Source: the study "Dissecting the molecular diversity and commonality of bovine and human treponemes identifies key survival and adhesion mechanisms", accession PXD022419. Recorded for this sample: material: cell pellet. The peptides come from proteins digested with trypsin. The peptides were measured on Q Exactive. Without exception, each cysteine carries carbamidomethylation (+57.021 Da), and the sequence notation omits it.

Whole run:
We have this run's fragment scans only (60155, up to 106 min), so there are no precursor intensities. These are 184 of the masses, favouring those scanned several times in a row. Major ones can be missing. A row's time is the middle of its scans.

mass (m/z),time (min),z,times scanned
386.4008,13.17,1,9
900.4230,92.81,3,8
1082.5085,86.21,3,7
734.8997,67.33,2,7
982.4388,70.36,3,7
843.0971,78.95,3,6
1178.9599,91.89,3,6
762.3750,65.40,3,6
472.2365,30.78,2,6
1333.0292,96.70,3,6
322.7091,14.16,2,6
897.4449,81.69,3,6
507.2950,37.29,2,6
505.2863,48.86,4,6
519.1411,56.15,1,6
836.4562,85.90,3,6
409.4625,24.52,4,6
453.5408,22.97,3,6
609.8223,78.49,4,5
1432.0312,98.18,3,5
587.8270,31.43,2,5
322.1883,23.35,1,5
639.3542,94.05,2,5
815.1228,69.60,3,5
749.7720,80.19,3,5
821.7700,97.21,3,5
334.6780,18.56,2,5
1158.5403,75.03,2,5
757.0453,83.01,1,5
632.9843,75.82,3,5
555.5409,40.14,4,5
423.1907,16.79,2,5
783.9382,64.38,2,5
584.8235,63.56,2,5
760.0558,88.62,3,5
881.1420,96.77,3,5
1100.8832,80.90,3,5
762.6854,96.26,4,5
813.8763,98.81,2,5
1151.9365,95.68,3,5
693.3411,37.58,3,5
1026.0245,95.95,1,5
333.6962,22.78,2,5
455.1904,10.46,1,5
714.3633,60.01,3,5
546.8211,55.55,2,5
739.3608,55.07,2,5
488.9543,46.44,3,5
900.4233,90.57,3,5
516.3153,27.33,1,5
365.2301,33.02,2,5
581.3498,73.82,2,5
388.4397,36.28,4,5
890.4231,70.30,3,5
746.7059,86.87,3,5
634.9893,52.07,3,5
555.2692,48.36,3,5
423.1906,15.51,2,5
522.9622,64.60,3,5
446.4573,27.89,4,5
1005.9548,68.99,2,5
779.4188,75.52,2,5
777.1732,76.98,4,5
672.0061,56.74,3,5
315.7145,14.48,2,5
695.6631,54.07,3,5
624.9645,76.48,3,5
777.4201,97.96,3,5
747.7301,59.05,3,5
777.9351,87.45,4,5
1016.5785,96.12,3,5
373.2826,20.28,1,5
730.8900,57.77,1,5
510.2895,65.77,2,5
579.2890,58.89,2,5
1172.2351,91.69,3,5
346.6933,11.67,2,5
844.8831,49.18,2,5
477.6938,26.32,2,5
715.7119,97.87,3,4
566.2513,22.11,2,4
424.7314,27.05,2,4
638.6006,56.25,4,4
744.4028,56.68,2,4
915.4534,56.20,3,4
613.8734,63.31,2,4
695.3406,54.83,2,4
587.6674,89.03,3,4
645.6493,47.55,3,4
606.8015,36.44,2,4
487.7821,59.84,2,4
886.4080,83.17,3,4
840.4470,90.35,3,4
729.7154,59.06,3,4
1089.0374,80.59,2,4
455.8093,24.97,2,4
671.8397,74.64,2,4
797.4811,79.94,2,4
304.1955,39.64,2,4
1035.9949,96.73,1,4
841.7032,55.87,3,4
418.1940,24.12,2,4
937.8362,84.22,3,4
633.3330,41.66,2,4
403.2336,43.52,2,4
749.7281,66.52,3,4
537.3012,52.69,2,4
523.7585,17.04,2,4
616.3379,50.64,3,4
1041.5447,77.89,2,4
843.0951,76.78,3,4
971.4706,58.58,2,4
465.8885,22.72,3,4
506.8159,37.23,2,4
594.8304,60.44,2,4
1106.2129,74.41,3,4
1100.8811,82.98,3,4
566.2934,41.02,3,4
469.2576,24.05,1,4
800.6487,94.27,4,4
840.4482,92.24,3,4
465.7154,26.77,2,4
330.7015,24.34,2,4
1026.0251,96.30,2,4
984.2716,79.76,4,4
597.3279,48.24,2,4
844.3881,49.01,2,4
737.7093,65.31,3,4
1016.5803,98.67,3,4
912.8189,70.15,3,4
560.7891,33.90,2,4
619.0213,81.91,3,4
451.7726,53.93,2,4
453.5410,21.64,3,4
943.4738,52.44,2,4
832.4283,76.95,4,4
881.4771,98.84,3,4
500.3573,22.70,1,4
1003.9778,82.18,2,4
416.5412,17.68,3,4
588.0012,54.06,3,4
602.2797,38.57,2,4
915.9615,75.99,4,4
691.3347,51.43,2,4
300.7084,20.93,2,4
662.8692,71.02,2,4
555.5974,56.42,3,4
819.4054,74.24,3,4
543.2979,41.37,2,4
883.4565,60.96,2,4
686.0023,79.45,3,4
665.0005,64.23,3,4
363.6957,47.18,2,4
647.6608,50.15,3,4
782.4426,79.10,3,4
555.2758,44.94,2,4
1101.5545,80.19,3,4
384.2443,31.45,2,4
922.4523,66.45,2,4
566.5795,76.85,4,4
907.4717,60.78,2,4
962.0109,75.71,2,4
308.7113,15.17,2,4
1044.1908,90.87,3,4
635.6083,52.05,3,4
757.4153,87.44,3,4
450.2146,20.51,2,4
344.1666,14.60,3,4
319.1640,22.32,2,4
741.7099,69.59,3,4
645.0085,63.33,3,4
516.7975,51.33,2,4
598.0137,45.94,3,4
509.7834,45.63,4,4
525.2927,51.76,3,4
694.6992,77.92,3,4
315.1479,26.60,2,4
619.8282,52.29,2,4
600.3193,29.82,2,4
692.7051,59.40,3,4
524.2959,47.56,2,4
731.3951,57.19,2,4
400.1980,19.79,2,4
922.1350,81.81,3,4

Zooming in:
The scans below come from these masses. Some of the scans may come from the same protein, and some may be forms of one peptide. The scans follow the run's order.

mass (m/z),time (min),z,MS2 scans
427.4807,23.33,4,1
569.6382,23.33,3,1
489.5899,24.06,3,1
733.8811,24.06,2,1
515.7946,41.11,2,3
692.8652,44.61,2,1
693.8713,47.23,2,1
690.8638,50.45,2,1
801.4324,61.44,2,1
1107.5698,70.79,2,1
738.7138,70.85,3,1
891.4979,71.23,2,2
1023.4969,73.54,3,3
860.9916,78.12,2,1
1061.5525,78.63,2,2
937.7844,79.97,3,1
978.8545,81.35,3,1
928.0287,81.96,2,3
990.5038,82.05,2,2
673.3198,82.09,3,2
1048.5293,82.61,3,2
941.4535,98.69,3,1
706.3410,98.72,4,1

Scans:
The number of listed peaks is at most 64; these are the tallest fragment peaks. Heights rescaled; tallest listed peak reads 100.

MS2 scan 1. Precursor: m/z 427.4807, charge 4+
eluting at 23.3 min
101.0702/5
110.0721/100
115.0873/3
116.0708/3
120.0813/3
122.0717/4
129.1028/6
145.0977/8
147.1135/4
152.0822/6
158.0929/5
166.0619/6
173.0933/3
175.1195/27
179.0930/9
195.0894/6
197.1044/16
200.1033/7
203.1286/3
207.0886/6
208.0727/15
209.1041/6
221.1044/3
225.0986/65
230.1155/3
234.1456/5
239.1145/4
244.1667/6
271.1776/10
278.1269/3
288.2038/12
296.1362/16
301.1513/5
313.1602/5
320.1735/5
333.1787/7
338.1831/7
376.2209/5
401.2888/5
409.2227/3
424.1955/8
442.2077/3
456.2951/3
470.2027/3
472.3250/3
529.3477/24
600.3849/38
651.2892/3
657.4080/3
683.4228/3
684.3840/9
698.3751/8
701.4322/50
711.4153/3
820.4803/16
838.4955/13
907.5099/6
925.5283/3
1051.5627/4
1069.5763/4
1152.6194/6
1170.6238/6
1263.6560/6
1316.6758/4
Annotation: 110.0721 = H immonium; 225.0986 = int SH; 701.4322 = y7; 600.3849 = y6; 175.1195 = y1; 529.3477 = y5; 820.4803 = y8-18; 296.1362 = int SHA; 197.1044 = int SH-28; 838.4955 = y8; 288.2038 = y2; 271.1776 = y2-17; 145.0977 = int TA-28; 424.1955 = int SHAQ; 200.1033 = int AQ; 338.1831 = b3; 209.1041 = int HA; 207.0886 = int SH-18; 1170.6238 = y12; 907.5099 = y9-18; 1152.6194 = y12-18; 401.2888 = y3; 158.0929 = y1-17; 301.1513 = int AQT; 101.0702 = Q immonium; 320.1735 = b3-18; 239.1145 = int HT; 1051.5627 = y11-18; 1069.5763 = y11; 278.1269 = int SHA-18; 925.5283 = y9; 173.0933 = int TA; 230.1155 = int QT; 409.2227 = b4; 683.4228 = y7-18; 472.3250 = y4; 221.1044 = int HT-18
Interpretation: ISHAQTGSSHTAGAILR (prob. 99%)
Source protein: Chemotaxis protein CheA (cheA, A0A0B7GWL2, Treponema phagedenis)

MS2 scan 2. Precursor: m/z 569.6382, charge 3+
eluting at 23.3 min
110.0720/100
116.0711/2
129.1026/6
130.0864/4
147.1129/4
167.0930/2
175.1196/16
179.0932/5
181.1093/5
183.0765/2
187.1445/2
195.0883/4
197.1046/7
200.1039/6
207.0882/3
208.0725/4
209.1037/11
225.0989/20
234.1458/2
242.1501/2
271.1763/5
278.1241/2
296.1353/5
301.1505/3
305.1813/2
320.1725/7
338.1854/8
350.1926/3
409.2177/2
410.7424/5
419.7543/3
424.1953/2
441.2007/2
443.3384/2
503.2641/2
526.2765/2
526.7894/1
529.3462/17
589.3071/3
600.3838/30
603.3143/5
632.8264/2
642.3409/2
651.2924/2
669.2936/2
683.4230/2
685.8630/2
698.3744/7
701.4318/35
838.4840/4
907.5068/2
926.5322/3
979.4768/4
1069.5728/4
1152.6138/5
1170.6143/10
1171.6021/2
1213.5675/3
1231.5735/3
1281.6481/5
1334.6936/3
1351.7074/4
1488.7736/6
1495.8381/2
The same neutral mass as scan 1, in a different charge state and at about the same time. Shared peaks include that scan's b4, y1, y5, y6, y7, y8, y11 and y12.
Annotation: 110.0720 = H immonium; 701.4318 = y7; 600.3838 = y6; 225.0989 = int SH; 529.3462 = y5; 175.1196 = y1; 209.1037 = int HA; 1170.6143 = y12; 338.1854 = b3; 197.1046 = int SH-28; 320.1725 = b3-18; 200.1039 = int AQ; 1488.7736 = y15-18; 181.1093 = int HA-28; 296.1353 = int SHA; 1281.6481 = y13-17; 410.7424 = y8-18(2+); 271.1763 = y2-17; 1152.6138 = y12-18; 1069.5728 = y11; 1351.7074 = y14-18; 838.4840 = y8; 301.1505 = int AQT; 419.7543 = y8(2+); 207.0882 = int SH-18; 424.1953 = int SHAQ; 278.1241 = int SHA-18; 683.4230 = y7-18; 526.2765 = y11-18(2+); 409.2177 = b4; 242.1501 = int GAI; 907.5068 = y9-18
Interpretation: ISHAQTGSSHTAGAILR (prob. 99%)
Source protein: Chemotaxis protein CheA (cheA, A0A0B7GWL2, Treponema phagedenis)

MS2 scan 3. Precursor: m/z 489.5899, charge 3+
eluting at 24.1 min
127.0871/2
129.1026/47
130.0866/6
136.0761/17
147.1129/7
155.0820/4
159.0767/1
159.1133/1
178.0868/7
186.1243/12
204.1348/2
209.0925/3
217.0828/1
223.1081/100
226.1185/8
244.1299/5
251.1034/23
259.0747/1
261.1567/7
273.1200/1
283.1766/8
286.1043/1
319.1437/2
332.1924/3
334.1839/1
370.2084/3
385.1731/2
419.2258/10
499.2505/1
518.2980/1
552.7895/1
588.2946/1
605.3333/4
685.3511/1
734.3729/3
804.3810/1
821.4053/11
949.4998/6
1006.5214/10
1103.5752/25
Annotation: 223.1081 = a2; 129.1026 = y1-18; 1103.5752 = y11; 251.1034 = b2; 136.0761 = Y immonium; 186.1243 = int GK; 821.4053 = y8; 419.2258 = y4; 1006.5214 = y10; 283.1766 = int PGK; 147.1129 = y1; 261.1567 = y2; 949.4998 = y9; 130.0866 = y1-17; 244.1299 = y2-17; 605.3333 = y6; 155.0820 = int PG; 370.2084 = int PGKS; 332.1924 = y3; 734.3729 = y7; 127.0871 = int PG-28; 273.1200 = int SAN; 588.2946 = y6-17; 804.3810 = y8-17; 499.2505 = int PGKSE; 518.2980 = y5; 159.0767 = int SA; 217.0828 = int SE
Interpretation: SYIPGKSESVSANK (prob. 99%)
Source protein: Chemotaxis protein CheA (cheA, A0A0B7GWL2, Treponema phagedenis)

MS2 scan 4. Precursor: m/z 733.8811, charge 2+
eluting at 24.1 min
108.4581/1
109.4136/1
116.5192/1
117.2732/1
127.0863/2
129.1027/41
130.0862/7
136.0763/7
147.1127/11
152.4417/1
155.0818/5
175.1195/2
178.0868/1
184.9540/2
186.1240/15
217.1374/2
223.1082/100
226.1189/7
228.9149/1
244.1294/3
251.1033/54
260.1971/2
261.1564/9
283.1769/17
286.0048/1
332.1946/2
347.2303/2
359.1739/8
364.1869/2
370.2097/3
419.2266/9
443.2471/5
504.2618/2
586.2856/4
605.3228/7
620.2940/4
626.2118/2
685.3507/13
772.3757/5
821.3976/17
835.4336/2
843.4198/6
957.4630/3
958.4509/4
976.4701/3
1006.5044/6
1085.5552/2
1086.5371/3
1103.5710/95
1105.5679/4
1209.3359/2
The same neutral mass as scan 3, in a different charge state and at about the same time. The peaks in common include that scan's y1, y2, y3, y4, y6, y8, y10 and y11.
Annotation: 223.1082 = a2; 1103.5710 = y11; 251.1033 = b2; 129.1027 = y1-18; 821.3976 = y8; 283.1769 = int PGK; 186.1240 = int GK; 147.1127 = y1; 261.1564 = y2; 419.2266 = y4; 359.1739 = y7-17(2+); 605.3228 = y6; 130.0862 = y1-17; 136.0763 = Y immonium; 1006.5044 = y10; 155.0818 = int PG; 586.2856 = int PGKSES; 244.1294 = y2-17; 370.2097 = int PGKS; 1086.5371 = y11-17; 1085.5552 = y11-18; 364.1869 = b3; 332.1946 = y3; 127.0863 = int PG-28
Interpretation: SYIPGKSESVSANK (prob. 99%)
Source protein: Chemotaxis protein CheA (cheA, A0A0B7GWL2, Treponema phagedenis)

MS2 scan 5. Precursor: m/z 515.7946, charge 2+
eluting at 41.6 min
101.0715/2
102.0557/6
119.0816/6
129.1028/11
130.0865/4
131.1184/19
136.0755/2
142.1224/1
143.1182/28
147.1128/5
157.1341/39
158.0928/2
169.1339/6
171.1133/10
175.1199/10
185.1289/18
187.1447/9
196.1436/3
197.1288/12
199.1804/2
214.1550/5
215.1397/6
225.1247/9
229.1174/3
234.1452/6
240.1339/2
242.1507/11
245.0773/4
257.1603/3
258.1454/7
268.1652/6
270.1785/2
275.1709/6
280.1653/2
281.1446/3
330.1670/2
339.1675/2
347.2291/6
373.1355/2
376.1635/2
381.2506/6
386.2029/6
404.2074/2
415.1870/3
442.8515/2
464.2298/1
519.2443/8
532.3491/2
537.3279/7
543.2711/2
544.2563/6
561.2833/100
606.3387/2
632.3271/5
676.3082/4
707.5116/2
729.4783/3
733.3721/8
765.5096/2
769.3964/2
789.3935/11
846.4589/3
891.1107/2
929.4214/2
Annotation: 157.1341 = a2; 185.1289 = b2; 129.1028 = y1-18; 733.3721 = y6; 519.2443 = y4; 258.1454 = y2-17; 102.0557 = E immonium; 386.2029 = y3-18; 381.2506 = b4-18; 275.1709 = y2; 632.3271 = y5; 147.1128 = y1; 130.0865 = y1-17; 257.1603 = y2-18; 846.4589 = y7; 330.1670 = int TLD; 373.1355 = int DEQ; 101.0715 = Q immonium
Interpretation: ALLTLDEQK (prob. 99%)
Source protein: Ribose-5-phosphate isomerase A (rpiA, A0A0B7H081, Treponema phagedenis)
Another precursor seems to contribute: IQLDPASMR, 2+, precursor 515.77. Ions: 175.1199 = y1; 242.1507 = b2; 464.2298 = y4; 561.2833 = y5; 676.3082 = y6; 789.3935 = y7

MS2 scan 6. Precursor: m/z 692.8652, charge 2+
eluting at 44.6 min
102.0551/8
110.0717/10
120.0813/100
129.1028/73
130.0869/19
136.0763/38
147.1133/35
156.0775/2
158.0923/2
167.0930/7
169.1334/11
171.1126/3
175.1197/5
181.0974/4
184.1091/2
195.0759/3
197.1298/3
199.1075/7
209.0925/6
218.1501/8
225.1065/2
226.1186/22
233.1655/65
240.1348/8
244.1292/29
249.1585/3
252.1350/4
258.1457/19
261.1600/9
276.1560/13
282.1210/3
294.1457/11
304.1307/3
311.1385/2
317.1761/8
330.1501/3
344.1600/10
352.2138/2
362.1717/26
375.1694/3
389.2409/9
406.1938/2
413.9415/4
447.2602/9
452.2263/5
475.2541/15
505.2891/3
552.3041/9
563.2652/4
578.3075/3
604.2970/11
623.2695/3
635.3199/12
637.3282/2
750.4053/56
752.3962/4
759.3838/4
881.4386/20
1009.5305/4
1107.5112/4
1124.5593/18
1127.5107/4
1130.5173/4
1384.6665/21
Annotation: 120.0813 = F immonium; 129.1028 = y1-18; 233.1655 = a2; 750.4053 = y6; 136.0763 = Y immonium; 147.1133 = y1; 244.1292 = int DK; 362.1717 = int PTY; 881.4386 = y7; 258.1457 = y2-18; 130.0869 = y1-17; 1124.5593 = y9; 475.2541 = int PTYL; 276.1560 = y2; 635.3199 = b5; 604.2970 = int PTYLE; 344.1600 = int PTY-18; 552.3041 = y4; 389.2409 = y3; 261.1600 = b2; 102.0551 = E immonium; 199.1075 = int PT; 181.0974 = int PT-18; 1009.5305 = y8; 171.1126 = int PT-28; 375.1694 = int DKM; 330.1501 = int MPT
Interpretation: FIDKMPTYLEK (prob. 99%)
Source protein: Chemotaxis protein CheA (cheA, A0A0B7GWL2, Treponema phagedenis)

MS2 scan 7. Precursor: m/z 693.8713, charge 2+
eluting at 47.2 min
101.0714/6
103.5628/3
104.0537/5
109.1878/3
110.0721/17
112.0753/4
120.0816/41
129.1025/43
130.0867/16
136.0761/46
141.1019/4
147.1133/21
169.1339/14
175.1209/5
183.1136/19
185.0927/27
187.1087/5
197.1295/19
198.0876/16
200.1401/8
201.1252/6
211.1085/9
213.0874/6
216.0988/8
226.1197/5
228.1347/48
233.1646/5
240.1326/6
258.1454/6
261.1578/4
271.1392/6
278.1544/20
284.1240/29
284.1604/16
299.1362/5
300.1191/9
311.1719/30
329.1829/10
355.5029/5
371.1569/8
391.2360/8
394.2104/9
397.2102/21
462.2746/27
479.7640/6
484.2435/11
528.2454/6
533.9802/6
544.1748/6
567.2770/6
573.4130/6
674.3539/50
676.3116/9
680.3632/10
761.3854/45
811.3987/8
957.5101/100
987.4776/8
Annotation: 957.5101 = y9; 674.3539 = y6; 228.1347 = b2; 761.3854 = y7; 129.1025 = y1-18; 311.1719 = b3-18; 284.1240 = int PDA; 462.2746 = y4; 185.0927 = int SP; 397.2102 = int PDAL; 147.1133 = y1; 278.1544 = y2; 197.1295 = int PV; 130.0867 = y1-17; 198.0876 = int NT-18; 284.1604 = int PVS; 169.1339 = int PV-28; 329.1829 = b3; 211.1085 = b2-17; 300.1191 = int SPD; 216.0988 = int NT; 391.2360 = y3; 371.1569 = int SPDA; 200.1401 = a2; 567.2770 = int PVSPDA; 213.0874 = int PD; 104.0537 = M immonium; 187.1087 = int VS
Interpretation: INTTPVSPDALMK (prob. 99%)
Source protein: M23 family metallopeptidase (FUT82_08785, A0A0B7GX80, Treponema phagedenis)

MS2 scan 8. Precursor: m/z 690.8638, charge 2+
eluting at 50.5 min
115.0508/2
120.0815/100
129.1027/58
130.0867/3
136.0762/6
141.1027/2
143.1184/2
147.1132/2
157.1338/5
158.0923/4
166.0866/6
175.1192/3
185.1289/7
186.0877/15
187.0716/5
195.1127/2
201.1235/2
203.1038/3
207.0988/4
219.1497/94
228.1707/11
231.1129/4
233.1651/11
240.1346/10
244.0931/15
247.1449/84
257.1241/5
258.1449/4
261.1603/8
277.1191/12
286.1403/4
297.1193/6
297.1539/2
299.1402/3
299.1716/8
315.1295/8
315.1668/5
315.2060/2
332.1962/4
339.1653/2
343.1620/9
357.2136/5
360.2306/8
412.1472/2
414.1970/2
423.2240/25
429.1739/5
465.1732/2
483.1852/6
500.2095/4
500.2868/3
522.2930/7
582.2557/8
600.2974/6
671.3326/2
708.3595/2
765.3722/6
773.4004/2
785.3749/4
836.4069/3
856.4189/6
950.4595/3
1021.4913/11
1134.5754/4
Annotation: 120.0815 = F immonium; 219.1497 = a2; 247.1449 = b2; 423.2240 = y3; 244.0931 = int GGE; 186.0877 = int AN; 277.1191 = y2-18; 1021.4913 = y10; 228.1707 = int VK; 233.1651 = int FI-28; 240.1346 = int KE-18; 343.1620 = int GGEV; 299.1716 = int IAN; 360.2306 = b3; 315.1295 = int AGGE; 261.1603 = int FI; 185.1289 = int IA; 522.2930 = y4; 765.3722 = y7; 166.0866 = y1; 257.1241 = int ANA; 187.0716 = int GE; 157.1338 = int IA-28; 357.2136 = int EVK; 1134.5754 = y11; 258.1449 = int KE; 286.1403 = int GEV; 332.1962 = int FIA; 158.0923 = int AN-28; 836.4069 = y8; 950.4595 = y9; 708.3595 = y6; 115.0508 = int GG
Interpretation: VFIANAGGEVKEF (prob. 99%)
Source protein: Ribose-5-phosphate isomerase A (rpiA, A0A0B7H081, Treponema phagedenis)

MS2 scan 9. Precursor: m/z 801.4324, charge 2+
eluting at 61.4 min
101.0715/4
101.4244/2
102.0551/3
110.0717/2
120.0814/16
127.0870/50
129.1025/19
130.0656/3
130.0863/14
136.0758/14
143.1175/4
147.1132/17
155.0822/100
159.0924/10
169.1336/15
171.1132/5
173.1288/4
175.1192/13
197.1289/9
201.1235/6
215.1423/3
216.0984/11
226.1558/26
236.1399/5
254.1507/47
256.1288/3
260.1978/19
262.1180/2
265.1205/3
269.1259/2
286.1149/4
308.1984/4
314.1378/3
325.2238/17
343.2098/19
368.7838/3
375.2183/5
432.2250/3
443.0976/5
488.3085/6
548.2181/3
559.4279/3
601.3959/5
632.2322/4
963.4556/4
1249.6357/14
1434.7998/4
Annotation: 155.0822 = b2; 127.0870 = a2; 254.1507 = b3; 226.1558 = a3; 129.1025 = y1-18; 260.1978 = y2; 147.1132 = y1; 120.0814 = F immonium; 169.1336 = int PV-28; 130.0863 = y1-17; 1249.6357 = y11; 197.1289 = int PV; 488.3085 = y4; 201.1235 = int VT; 236.1399 = b3-18; 601.3959 = y5; 286.1149 = int NGN; 173.1288 = int VT-28; 432.2250 = int GNFI; 262.1180 = int NF
Interpretation: GPVVTDNGNFILDIK (prob. 99%)
Source protein: Ribose-5-phosphate isomerase A (rpiA, A0A0B7H081, Treponema phagedenis)

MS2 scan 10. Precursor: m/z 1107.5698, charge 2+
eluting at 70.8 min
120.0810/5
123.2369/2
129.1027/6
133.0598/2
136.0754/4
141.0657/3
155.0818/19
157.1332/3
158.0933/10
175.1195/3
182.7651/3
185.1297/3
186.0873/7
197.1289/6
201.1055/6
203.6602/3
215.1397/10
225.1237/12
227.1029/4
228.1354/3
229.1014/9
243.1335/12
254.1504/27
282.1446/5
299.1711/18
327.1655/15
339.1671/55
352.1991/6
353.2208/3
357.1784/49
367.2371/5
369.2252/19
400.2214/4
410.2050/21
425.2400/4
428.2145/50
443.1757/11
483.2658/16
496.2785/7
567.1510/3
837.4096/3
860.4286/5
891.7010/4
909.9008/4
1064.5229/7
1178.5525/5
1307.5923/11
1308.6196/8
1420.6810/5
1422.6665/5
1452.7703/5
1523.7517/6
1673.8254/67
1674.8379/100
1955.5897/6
Annotation: 1674.8379 = y15+i; 1673.8254 = y15; 339.1671 = b3-18; 428.2145 = b4; 357.1784 = b3; 254.1504 = int PGV; 410.2050 = b4-18; 155.0818 = int PG; 369.2252 = y3; 299.1711 = int LNA; 483.2658 = y4; 225.1237 = b2-18; 243.1335 = b2; 1307.5923 = y11; 215.1397 = a2; 158.0933 = y1-17; 186.0873 = int NA; 1064.5229 = y9; 496.2785 = int PGVIE; 352.1991 = y3-17; 1420.6810 = y12; 120.0810 = F immonium; 860.4286 = y7; 1178.5525 = y10; 400.2214 = a4; 837.4096 = y15(2+); 157.1332 = int AI-28; 175.1195 = y1; 185.1297 = int AI; 228.1354 = int LN
Interpretation: ELNAIPGVIENGFFTENPPR (prob. 99%)
Source protein: Ribose-5-phosphate isomerase A (rpiA, A0A0B7H081, Treponema phagedenis)

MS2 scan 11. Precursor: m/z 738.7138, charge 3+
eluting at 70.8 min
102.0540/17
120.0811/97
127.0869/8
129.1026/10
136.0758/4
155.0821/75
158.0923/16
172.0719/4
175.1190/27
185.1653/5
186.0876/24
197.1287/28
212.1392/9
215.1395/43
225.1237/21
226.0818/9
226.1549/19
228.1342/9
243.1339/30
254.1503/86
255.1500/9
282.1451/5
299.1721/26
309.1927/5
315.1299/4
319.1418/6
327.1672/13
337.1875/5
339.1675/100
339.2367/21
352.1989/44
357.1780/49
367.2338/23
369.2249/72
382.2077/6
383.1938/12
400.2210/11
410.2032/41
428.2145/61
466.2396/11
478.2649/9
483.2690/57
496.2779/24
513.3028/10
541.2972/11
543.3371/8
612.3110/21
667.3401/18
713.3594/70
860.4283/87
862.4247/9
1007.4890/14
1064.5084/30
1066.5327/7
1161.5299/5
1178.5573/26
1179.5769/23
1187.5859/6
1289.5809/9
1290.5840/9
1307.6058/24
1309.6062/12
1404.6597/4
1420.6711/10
The same neutral mass as scan 10, at another charge and at about the same time. The peaks in common include that scan's y1, y3, y4, y7, y9, y10, y11 and y12.
Annotation: 339.1675 = b3-18; 120.0811 = F immonium; 860.4283 = y7; 254.1503 = int PGV; 155.0821 = int PG; 369.2249 = y3; 713.3594 = y6; 428.2145 = b4; 483.2690 = y4; 357.1780 = b3; 352.1989 = y3-17; 215.1395 = a2; 410.2032 = b4-18; 243.1339 = b2; 1064.5084 = y9; 175.1190 = y1; 299.1721 = int LNA; 1178.5573 = y10; 496.2779 = int PGVIE; 186.0876 = int NA; 1307.6058 = y11; 367.2338 = int IPGV; 612.3110 = y5; 225.1237 = b2-18; 102.0540 = a1; 158.0923 = y1-17; 1007.4890 = y8; 541.2972 = b5; 400.2210 = a4; 466.2396 = y4-17; 1420.6711 = y12; 513.3028 = a5; 1290.5840 = y11-17; 255.1500 = y2-17; 1289.5809 = y11-18; 228.1342 = int LN; 127.0869 = int PG-28; 319.1418 = int NGF; 1161.5299 = y10-17; 172.0719 = int NG
Interpretation: ELNAIPGVIENGFFTENPPR (prob. 99%)
Source protein: Ribose-5-phosphate isomerase A (rpiA, A0A0B7H081, Treponema phagedenis)

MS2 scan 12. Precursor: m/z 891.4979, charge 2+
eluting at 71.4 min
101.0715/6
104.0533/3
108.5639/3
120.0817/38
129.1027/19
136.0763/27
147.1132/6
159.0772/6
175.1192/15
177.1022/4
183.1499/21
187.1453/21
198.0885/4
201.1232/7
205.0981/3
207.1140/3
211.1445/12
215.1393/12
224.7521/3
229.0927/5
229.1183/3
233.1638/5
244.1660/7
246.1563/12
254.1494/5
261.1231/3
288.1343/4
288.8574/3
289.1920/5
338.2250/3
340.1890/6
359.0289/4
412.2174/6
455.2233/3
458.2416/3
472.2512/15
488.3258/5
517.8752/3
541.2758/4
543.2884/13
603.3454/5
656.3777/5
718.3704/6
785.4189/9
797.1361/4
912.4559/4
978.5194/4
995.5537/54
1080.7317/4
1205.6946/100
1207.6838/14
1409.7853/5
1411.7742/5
Annotation: 1205.6946 = y11; 995.5537 = y9; 120.0817 = F immonium; 187.1453 = a2; 183.1499 = int PL-28; 472.2512 = y4; 175.1192 = y1; 543.2884 = y5; 246.1563 = y2; 211.1445 = int PL; 215.1393 = b2; 785.4189 = y7; 244.1660 = a3; 412.2174 = b5-18; 159.0772 = int GT; 340.1890 = int PIE; 603.3454 = y11(2+); 254.1494 = b3-18; 656.3777 = y6; 1409.7853 = y13; 177.1022 = int GF-28; 978.5194 = y9-17; 205.0981 = int GF; 455.2233 = y4-17
Interpretation: TLGTGFPLPIEIAPEAR (prob. 99%)
Source protein: Ribose-5-phosphate isomerase A (rpiA, A0A0B7H081, Treponema phagedenis)

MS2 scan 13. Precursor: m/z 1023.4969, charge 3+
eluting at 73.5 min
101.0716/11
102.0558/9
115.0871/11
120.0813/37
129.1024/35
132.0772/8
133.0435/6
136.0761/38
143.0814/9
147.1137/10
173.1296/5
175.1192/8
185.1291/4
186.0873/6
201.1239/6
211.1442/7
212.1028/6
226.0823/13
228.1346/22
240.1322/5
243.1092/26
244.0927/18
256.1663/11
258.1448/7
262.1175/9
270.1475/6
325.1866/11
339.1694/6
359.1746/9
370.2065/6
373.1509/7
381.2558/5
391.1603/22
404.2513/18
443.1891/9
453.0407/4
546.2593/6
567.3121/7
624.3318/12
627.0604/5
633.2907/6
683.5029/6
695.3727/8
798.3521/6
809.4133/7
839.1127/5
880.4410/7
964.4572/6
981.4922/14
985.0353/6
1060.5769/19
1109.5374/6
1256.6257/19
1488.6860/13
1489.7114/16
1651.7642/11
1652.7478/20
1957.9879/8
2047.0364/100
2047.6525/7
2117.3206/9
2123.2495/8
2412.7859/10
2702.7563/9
Annotation: 136.0761 = Y immonium; 120.0813 = F immonium; 129.1024 = y1-18; 243.1092 = int NAG; 391.1603 = int EFN; 1256.6257 = y11; 404.2513 = y3; 981.4922 = y9; 1488.6860 = y13; 624.3318 = y5; 256.1663 = b3; 101.0716 = Q immonium; 1651.7642 = y14; 115.0871 = a2; 147.1137 = y1; 143.0814 = b2; 102.0558 = E immonium; 695.3727 = y6; 258.1448 = y2-18; 567.3121 = y4; 880.4410 = y8; 373.1509 = int EFN-18; 809.4133 = y7; 370.2065 = b4; 1109.5374 = y10; 964.4572 = y9-17
Interpretation: AALNQSSIEFNELYTMFQTANAGYKEK (prob. 99%)
Source protein: Chemotaxis protein CheA (cheA, A0A0B7GWL2, Treponema phagedenis)

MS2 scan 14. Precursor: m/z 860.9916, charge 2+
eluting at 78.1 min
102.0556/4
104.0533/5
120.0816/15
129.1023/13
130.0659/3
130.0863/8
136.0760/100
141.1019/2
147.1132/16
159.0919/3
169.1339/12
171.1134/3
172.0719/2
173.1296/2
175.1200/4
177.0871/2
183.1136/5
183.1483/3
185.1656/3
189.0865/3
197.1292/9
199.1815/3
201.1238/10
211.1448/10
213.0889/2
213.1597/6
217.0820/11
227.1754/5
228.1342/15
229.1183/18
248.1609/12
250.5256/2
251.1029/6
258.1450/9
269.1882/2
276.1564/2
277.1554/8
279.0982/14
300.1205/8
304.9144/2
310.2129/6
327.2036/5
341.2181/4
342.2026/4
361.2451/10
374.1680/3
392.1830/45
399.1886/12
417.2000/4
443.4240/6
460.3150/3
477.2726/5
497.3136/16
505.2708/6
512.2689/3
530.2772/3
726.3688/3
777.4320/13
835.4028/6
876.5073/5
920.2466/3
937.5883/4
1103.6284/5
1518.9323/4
Annotation: 136.0760 = Y immonium; 392.1830 = b3; 229.1183 = b2; 147.1132 = y1; 228.1342 = int LN; 279.0982 = int DY; 129.1023 = y1-18; 777.4320 = y7; 248.1609 = y2; 217.0820 = int SE; 361.2451 = y3; 201.1238 = a2; 130.0863 = y1-17; 277.1554 = int YL; 505.2708 = b4; 251.1029 = int DY-28; 213.1597 = int LV; 1103.6284 = y10; 227.1754 = int LL; 327.2036 = int NLV; 876.5073 = y8; 477.2726 = a4; 417.2000 = int VSET; 341.2181 = int LLN; 102.0556 = E immonium; 185.1656 = int LV-28; 460.3150 = y4; 199.1815 = int LL-28; 374.1680 = b3-18; 189.0865 = int SE-28
Interpretation: IDYLLNLVSETVITK (prob. 99%)
Source protein: Chemotaxis protein CheA (cheA, A0A0B7GWL2, Treponema phagedenis)

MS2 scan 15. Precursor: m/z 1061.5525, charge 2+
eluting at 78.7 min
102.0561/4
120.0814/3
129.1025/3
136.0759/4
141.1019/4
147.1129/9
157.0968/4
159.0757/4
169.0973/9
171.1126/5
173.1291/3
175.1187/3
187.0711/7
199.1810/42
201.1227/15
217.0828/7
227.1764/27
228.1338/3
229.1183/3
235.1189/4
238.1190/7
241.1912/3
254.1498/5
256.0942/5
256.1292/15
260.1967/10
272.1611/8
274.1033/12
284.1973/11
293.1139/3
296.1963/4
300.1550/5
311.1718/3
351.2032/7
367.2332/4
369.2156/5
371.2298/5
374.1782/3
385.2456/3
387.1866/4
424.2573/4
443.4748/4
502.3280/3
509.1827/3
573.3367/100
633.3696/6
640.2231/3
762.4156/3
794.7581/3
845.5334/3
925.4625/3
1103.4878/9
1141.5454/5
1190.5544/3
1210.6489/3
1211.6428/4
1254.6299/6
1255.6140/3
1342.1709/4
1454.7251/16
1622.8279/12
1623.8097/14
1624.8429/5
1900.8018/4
Annotation: 199.1810 = a2; 227.1764 = b2; 1454.7251 = y12; 256.1292 = int SPA; 1622.8279 = y14; 274.1033 = int GES; 284.1973 = b3; 260.1967 = y2; 147.1129 = y1; 272.1611 = int ASL; 238.1190 = int SPA-18; 633.3696 = y5; 1254.6299 = y10; 300.1550 = int LGE; 256.0942 = int GES-18; 1141.5454 = y9; 371.2298 = y3-18; 369.2156 = int PASL; 254.1498 = int ASL-18; 102.0561 = E immonium; 136.0759 = Y immonium; 387.1866 = int LGES; 129.1025 = y1-18; 762.4156 = y6; 502.3280 = y4; 925.4625 = y7; 385.2456 = int ASLL
Interpretation: ILGESPASLLSEYEMLEIK (prob. 99%)
Source protein: Chemotaxis protein CheA (cheA, A0A0B7GWL2, Treponema phagedenis)

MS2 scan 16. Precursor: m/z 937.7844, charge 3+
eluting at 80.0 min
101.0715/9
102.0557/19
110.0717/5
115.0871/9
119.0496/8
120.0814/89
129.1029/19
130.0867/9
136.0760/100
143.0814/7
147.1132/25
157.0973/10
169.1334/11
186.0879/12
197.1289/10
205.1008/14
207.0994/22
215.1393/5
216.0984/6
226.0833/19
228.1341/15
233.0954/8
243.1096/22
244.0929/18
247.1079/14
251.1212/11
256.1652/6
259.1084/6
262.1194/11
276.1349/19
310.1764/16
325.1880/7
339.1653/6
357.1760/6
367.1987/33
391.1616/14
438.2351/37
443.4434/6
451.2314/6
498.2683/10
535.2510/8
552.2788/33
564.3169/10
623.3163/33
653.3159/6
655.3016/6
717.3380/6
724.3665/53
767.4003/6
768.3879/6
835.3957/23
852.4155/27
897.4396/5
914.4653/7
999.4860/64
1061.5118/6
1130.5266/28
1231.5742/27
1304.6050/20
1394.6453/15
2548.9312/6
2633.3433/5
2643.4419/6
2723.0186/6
Against scan 13, this peptide measures about 257.14 Da lighter. The peaks in common include that scan's b2, b3 and y1. Shifted by that mass: that scan's y4 to 310.1764 (y2 here), y5 to 367.1987 (y3 here), y6 to 438.2351 (y4 here), y7 to 552.2788 (y5 here), y8 to 623.3163 (y6 here).
Annotation: 136.0760 = Y immonium; 120.0814 = F immonium; 999.4860 = y9; 724.3665 = y7; 438.2351 = y4; 367.1987 = y3; 623.3163 = y6; 552.2788 = y5; 1130.5266 = y10; 852.4155 = y8; 1231.5742 = y11; 147.1132 = y1; 835.3957 = y8-17; 243.1096 = int NQ; 1304.6050 = b12; 226.0833 = int NE-18; 102.0557 = E immonium; 129.1029 = y1-18; 276.1349 = int FQ; 244.0929 = int NE; 310.1764 = y2; 228.1341 = int LN; 1394.6453 = y12; 205.1008 = int TM-28; 391.1616 = int EFN; 186.0879 = int AN; 262.1194 = int FN; 498.2683 = b5; 101.0715 = Q immonium; 130.0867 = y1-17; 115.0871 = a2; 535.2510 = y5-17; 233.0954 = int TM; 914.4653 = b9; 143.0814 = b2; 256.1652 = b3; 339.1653 = int NEL-18; 1061.5118 = b10; 357.1760 = int NEL; 767.4003 = b8-18; 768.3879 = b8-17; 216.0984 = int QS; 655.3016 = b7-17; 897.4396 = b9-17
Interpretation: AALNQSSIEFNELYTMFQTANAGYK (prob. 99%)
Source protein: Chemotaxis protein CheA (cheA, A0A0B7GWL2, Treponema phagedenis)

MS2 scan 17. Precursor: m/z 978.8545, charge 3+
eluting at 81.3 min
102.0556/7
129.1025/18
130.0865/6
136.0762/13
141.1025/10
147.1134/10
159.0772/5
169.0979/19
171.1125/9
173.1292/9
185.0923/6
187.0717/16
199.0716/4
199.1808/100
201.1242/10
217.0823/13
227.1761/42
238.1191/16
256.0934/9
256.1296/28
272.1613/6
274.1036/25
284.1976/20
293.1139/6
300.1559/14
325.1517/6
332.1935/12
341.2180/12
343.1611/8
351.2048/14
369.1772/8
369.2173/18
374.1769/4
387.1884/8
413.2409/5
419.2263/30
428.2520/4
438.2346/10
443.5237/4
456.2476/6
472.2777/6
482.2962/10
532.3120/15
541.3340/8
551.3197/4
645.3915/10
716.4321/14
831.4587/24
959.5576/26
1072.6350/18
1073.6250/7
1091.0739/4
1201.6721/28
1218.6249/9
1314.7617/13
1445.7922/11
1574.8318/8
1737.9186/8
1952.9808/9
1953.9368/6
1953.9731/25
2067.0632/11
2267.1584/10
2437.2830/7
Compared with scan 15, this peptide measures about 812.45 Da heavier. Shared peaks include scan 15's b2, b3 and y1. Shifted by that mass: that scan's y2 to 1072.6350 (y10 here), y4 to 1314.7617 (y12 here), y5 to 1445.7922 (y13 here), y7 to 1737.9186 (y15 here), y9 to 1953.9731 (y17 here).
Annotation: 199.1808 = a2; 227.1761 = b2; 419.2263 = y4; 256.1296 = int SPA; 1201.6721 = y11; 959.5576 = y9; 274.1036 = int GES; 1953.9731 = y17; 831.4587 = y8; 284.1976 = b3; 169.0979 = int PA; 129.1025 = y1-18; 1072.6350 = y10; 238.1191 = int SPA-18; 187.0717 = int GE; 532.3120 = y5; 300.1559 = int LGE; 716.4321 = y7; 217.0823 = int ES; 136.0762 = Y immonium; 1314.7617 = y12; 332.1935 = y3; 1445.7922 = y13; 2067.0632 = y18; 201.1242 = int SL; 147.1134 = y1; 482.2962 = int PASLL; 141.1025 = int PA-28; 645.3915 = y6; 2267.1584 = y20; 256.0934 = int GES-18; 173.1292 = int SL-28; 171.1125 = int LG; 1574.8318 = y14; 343.1611 = int SPAS; 387.1884 = int LGES; 1737.9186 = y15; 102.0556 = E immonium; 293.1139 = int EY; 130.0865 = y1-17; 185.0923 = int SP; 272.1613 = int ASL; 159.0772 = int AS; 413.2409 = b4; 374.1769 = int EML; 428.2520 = int IKDA; 199.0716 = int ES-18
Interpretation: ILGESPASLLSEYEMLEIKDALLSGQK (prob. 99%)
Source protein: Chemotaxis protein CheA (cheA, A0A0B7GWL2, Treponema phagedenis)

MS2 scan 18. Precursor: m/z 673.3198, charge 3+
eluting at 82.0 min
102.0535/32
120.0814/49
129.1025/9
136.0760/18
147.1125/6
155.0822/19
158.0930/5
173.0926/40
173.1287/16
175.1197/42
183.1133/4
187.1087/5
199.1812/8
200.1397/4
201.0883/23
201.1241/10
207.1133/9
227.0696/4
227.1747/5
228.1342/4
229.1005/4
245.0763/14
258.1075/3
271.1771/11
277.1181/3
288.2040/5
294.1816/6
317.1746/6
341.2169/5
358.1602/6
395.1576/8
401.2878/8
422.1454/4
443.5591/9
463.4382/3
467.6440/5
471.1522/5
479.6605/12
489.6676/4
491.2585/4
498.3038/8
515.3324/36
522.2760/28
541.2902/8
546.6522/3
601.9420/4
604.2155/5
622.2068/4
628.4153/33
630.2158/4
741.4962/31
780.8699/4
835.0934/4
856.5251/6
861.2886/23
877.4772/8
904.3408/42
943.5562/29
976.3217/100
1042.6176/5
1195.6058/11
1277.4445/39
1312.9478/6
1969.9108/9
Annotation: 976.3217 = b9; 175.1197 = y1; 173.0926 = a2; 1277.4445 = b12; 515.3324 = y4; 628.4153 = y5; 741.4962 = y6; 943.5562 = y8; 201.0883 = b2; 136.0760 = Y immonium; 173.1287 = int TV-28; 1195.6058 = y10; 271.1771 = y2-17; 201.1241 = int TV; 199.1812 = int LL-28; 498.3038 = y4-17; 401.2878 = y3; 856.5251 = y7; 288.2040 = y2; 187.1087 = int VS; 341.2169 = int LLN; 227.1747 = int LL; 158.0930 = y1-17; 1042.6176 = y9; 228.1342 = int LN; 200.1397 = int LN-28; 780.8699 = y13(2+); 183.1133 = int TV-18; 258.1075 = b3
Interpretation: AEGTVYSDDVSDLLNLIR with a calcium ion in place of two protons (+37.947 Da) (unlocalised) (prob. 90%)
Source protein: Chemotaxis protein CheA (cheA, A0A0B7GWL2, Treponema phagedenis)

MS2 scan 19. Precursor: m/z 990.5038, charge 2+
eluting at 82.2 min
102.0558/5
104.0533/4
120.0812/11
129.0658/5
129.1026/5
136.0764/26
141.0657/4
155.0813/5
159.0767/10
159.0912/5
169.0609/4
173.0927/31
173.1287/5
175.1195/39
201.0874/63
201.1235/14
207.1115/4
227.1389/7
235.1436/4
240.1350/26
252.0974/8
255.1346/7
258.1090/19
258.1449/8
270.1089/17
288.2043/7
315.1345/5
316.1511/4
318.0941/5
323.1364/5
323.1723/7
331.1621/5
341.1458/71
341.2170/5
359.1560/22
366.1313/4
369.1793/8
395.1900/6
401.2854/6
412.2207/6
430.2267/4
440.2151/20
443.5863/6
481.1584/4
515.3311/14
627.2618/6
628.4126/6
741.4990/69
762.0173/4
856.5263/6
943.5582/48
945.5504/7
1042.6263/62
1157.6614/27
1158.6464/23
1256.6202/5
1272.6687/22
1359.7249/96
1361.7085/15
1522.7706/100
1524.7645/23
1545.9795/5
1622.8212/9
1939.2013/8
Compared with scan 18, the neutral mass is about 37.94 Da lighter. The peaks in common include that scan's y2, y3, y4, y5, y6, y7, y8 and y9. Shifted by that mass: scan 18's y10 to 1157.6614.
Annotation: 1522.7706 = y13; 1359.7249 = y12; 341.1458 = b4-18; 741.4990 = y6; 201.0874 = b2; 1042.6263 = y9; 943.5582 = y8; 175.1195 = y1; 173.0927 = a2; 1157.6614 = y10; 136.0764 = Y immonium; 240.1350 = int GTV-18; 1272.6687 = y11; 359.1560 = b4; 440.2151 = b5-18; 258.1090 = b3; 201.1235 = int TV; 515.3311 = y4; 159.0767 = int GT; 258.1449 = int GTV; 288.2043 = y2; 856.5263 = y7; 401.2854 = y3; 628.4126 = y5; 102.0558 = E immonium; 341.2170 = int LLN; 331.1621 = a4; 173.1287 = int TV-28; 318.0941 = int SDD; 481.1584 = int YSDD; 316.1511 = int SDL; 366.1313 = int YSD; 141.0657 = int GT-18
Interpretation: AEGTVYSDDVSDLLNLIR (prob. 99%)
Source protein: Chemotaxis protein CheA (cheA, A0A0B7GWL2, Treponema phagedenis)

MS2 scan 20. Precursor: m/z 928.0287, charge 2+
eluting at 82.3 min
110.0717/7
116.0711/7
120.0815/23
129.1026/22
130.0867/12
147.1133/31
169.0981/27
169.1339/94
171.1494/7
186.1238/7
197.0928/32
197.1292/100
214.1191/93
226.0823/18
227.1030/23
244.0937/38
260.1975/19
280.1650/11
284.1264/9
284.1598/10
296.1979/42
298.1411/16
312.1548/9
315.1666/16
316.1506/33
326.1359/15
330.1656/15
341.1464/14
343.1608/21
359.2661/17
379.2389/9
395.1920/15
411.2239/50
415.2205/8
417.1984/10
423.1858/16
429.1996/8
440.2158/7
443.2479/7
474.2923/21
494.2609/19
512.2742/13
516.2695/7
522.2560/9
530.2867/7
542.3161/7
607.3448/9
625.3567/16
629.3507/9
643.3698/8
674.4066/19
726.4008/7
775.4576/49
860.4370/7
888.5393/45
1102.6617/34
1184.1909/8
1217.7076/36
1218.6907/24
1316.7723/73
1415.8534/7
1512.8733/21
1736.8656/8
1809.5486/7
Annotation: 197.1292 = int PV; 169.1339 = int PV-28; 214.1191 = b2; 1316.7723 = y12; 411.2239 = int PVVD; 775.4576 = y7; 888.5393 = y8; 296.1979 = int PVV; 244.0937 = int NE; 1217.7076 = y11; 1102.6617 = y10; 316.1506 = int VDT; 197.0928 = b2-17; 147.1133 = y1; 227.1030 = int EP; 129.1026 = y1-18; 474.2923 = y4; 1512.8733 = y14; 343.1608 = b3; 674.4066 = y6; 260.1975 = y2; 226.0823 = int NE-18; 359.2661 = y3; 423.1858 = b4-17; 298.1411 = int VDT-18; 625.3567 = int PVVDTL; 315.1666 = a3; 330.1656 = int DTL; 326.1359 = b3-17; 341.1464 = int NEP; 512.2742 = int PVVDT; 130.0867 = y1-17; 417.1984 = int TSLD; 312.1548 = int DTL-18; 522.2560 = b5-17; 415.2205 = int VVDT; 443.2479 = int DTLL; 1415.8534 = y13; 440.2158 = b4; 186.1238 = a2
Interpretation: VNEPVVDTLLTSLDVIK (prob. 99%)
Source protein: Chemotaxis protein CheA (cheA, A0A0B7GWL2, Treponema phagedenis)

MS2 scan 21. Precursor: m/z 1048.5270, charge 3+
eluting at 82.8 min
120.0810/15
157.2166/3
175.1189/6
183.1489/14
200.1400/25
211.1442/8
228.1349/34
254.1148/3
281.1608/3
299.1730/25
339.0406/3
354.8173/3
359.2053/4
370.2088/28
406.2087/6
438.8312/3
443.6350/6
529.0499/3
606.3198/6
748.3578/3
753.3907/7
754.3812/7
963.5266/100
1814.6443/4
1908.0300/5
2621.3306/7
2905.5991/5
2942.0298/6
Annotation: 963.5266 = y9; 228.1349 = b2; 370.2088 = b4; 299.1730 = b3; 200.1400 = a2; 120.0810 = F immonium; 183.1489 = int IP-28; 211.1442 = int IP; 753.3907 = y7; 606.3198 = y6; 175.1189 = y1; 406.2087 = y4; 281.1608 = b3-18
Interpretation: NIAAVPSSFQTSIACEEFNIPIFSLSSGR at M+1 (prob. 90%)
Source protein: Ribose-5-phosphate isomerase A (rpiA, A0A0B7H081, Treponema phagedenis)

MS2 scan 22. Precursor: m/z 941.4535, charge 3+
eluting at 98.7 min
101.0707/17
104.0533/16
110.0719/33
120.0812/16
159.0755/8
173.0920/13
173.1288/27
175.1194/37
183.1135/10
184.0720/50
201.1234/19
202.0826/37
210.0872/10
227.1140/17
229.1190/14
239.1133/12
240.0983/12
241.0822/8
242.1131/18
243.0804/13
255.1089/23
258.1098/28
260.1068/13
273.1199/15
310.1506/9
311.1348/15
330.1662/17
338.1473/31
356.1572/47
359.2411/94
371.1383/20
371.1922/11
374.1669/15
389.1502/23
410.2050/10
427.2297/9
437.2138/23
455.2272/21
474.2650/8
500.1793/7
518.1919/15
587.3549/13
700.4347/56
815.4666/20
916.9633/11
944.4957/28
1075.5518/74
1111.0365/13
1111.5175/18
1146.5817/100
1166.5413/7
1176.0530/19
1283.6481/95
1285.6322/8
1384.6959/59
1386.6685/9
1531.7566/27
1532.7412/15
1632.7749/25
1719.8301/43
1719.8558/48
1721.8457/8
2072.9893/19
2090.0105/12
Annotation: 1146.5817 = y10; 1283.6481 = y11; 359.2411 = y3; 1075.5518 = y9; 1384.6959 = y12; 700.4347 = y6; 184.0720 = b3-18; 356.1572 = b5-18; 1719.8301 = y15; 202.0826 = b3; 175.1194 = y1; 110.0719 = H immonium; 944.4957 = y8; 258.1098 = int QE; 173.1288 = int TV-28; 1531.7566 = y13; 1632.7749 = y14; 389.1502 = int EMQ; 255.1089 = b4-18; 455.2272 = b6-18; 815.4666 = y7; 371.1383 = int EMQ-18; 2072.9893 = y18-17; 201.1234 = int TV; 101.0707 = Q immonium; 330.1662 = int TVE; 104.0533 = M immonium; 120.0812 = F immonium; 273.1199 = b4; 374.1669 = b5; 518.1919 = int EMQE; 229.1190 = int VE; 587.3549 = y5; 1111.0365 = y19(2+); 173.0920 = int AT; 260.1068 = int MQ; 2090.0105 = y18; 240.0983 = int QE-18; 239.1133 = int TH; 371.1922 = int QEL; 916.9633 = y16(2+); 183.1135 = int TV-18; 310.1506 = int THA; 474.2650 = y4; 159.0755 = int SA; 1166.5413 = b22-17(2+)
Interpretation: GGSATVEMQELSTFTHAMEDLLDALR (prob. 99%)
Source protein: Chemotaxis protein CheA (cheA, A0A0B7GWL2, Treponema phagedenis)

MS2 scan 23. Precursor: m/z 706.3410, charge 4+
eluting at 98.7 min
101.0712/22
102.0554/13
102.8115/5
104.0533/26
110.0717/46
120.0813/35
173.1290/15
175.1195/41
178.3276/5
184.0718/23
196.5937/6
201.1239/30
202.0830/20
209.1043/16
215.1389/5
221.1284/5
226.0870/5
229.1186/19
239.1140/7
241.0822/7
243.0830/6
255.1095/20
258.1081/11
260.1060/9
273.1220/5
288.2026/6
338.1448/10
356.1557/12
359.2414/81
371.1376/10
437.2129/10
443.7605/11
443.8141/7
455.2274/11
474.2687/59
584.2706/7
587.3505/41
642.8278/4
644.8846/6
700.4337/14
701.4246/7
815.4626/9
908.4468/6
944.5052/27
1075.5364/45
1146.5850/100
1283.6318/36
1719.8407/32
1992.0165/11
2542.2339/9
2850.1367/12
Same neutral mass as scan 22, in a different charge state and at about the same time. Shared peaks include that scan's y5, y6, y7, y8, y9, y10, y11 and y15.
Annotation: 1146.5850 = y10; 359.2414 = y3; 474.2687 = y4; 110.0717 = H immonium; 1075.5364 = y9; 587.3505 = y5; 175.1195 = y1; 1283.6318 = y11; 120.0813 = F immonium; 1719.8407 = y15; 201.1239 = int TV; 944.5052 = y8; 104.0533 = M immonium; 184.0718 = b3-18; 101.0712 = Q immonium; 255.1095 = b4-18; 202.0830 = b3; 229.1186 = int VE; 209.1043 = int HA; 173.1290 = int TV-28; 700.4337 = y6; 102.0554 = E immonium; 356.1557 = b5-18; 258.1081 = int QE; 455.2274 = b6-18; 260.1060 = int MQ; 815.4626 = y7; 239.1140 = int TH; 584.2706 = b7-18; 908.4468 = y16-17(2+); 288.2026 = y2; 273.1220 = b4
Interpretation: GGSATVEMQELSTFTHAMEDLLDALR (prob. 80%); else GGSATVEMTELSQFTHAMEDLLDAIR (prob. 20%)
Source protein: Chemotaxis protein CheA (cheA, A0A0B7GWL2, Treponema phagedenis), if the peptide is right

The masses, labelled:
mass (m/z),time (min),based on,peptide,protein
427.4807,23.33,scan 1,ISHAQTGSSHTAGAILR,cheA
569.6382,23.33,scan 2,ISHAQTGSSHTAGAILR,cheA
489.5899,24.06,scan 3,SYIPGKSESVSANK,cheA
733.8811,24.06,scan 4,SYIPGKSESVSANK,cheA
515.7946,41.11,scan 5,ALLTLDEQK,rpiA
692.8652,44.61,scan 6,FIDKMPTYLEK,cheA
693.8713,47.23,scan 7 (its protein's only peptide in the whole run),INTTPVSPDALMK,M23 family metallopeptidase (A0A0B7GX80) (rests on one peptide)
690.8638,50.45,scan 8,VFIANAGGEVKEF,rpiA
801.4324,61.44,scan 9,GPVVTDNGNFILDIK,rpiA
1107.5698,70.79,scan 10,ELNAIPGVIENGFFTENPPR,rpiA
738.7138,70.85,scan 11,ELNAIPGVIENGFFTENPPR,rpiA
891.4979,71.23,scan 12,TLGTGFPLPIEIAPEAR,rpiA
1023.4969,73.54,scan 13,AALNQSSIEFNELYTMFQTANAGYKEK,cheA
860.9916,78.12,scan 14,IDYLLNLVSETVITK,cheA
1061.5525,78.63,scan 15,ILGESPASLLSEYEMLEIK,cheA
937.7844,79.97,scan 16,AALNQSSIEFNELYTMFQTANAGYK,cheA
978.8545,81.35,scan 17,ILGESPASLLSEYEMLEIKDALLSGQK,cheA
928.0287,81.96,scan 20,VNEPVVDTLLTSLDVIK,cheA
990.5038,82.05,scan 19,AEGTVYSDDVSDLLNLIR,cheA
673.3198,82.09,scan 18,"AEGTVYSDDVSDLLNLIR plus a calcium ion in place of two protons (+37.947 Da), site not determined",cheA
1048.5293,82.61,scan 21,NIAAVPSSFQTSIACEEFNIPIFSLSSGR at M+1,rpiA
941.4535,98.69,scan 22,GGSATVEMQELSTFTHAMEDLLDALR,cheA
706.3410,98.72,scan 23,GGSATVEMQELSTFTHAMEDLLDALR (uncertain),"cheA, if the peptide is right"

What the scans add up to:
- Scans 1, 2, 3, 4, 6, 13, 14, 15, 16, 17, 18, 19, 20 and 22: 11 peptides of Chemotaxis protein CheA (cheA, A0A0B7GWL2, Treponema phagedenis). These scans cover residues 56-81, 87-103, 110-141, 161-187, 315-331, 337-378 and 382-392 of its 789 residues. Scan 23 may belong here too.
- Scans 5, 8, 9, 10, 11, 12 and 21: 6 peptides of Ribose-5-phosphate isomerase A (rpiA, A0A0B7H081, Treponema phagedenis). These scans cover residues 3-11, 60-88, 142-158, 182-196 and 211-243 of its 243 residues.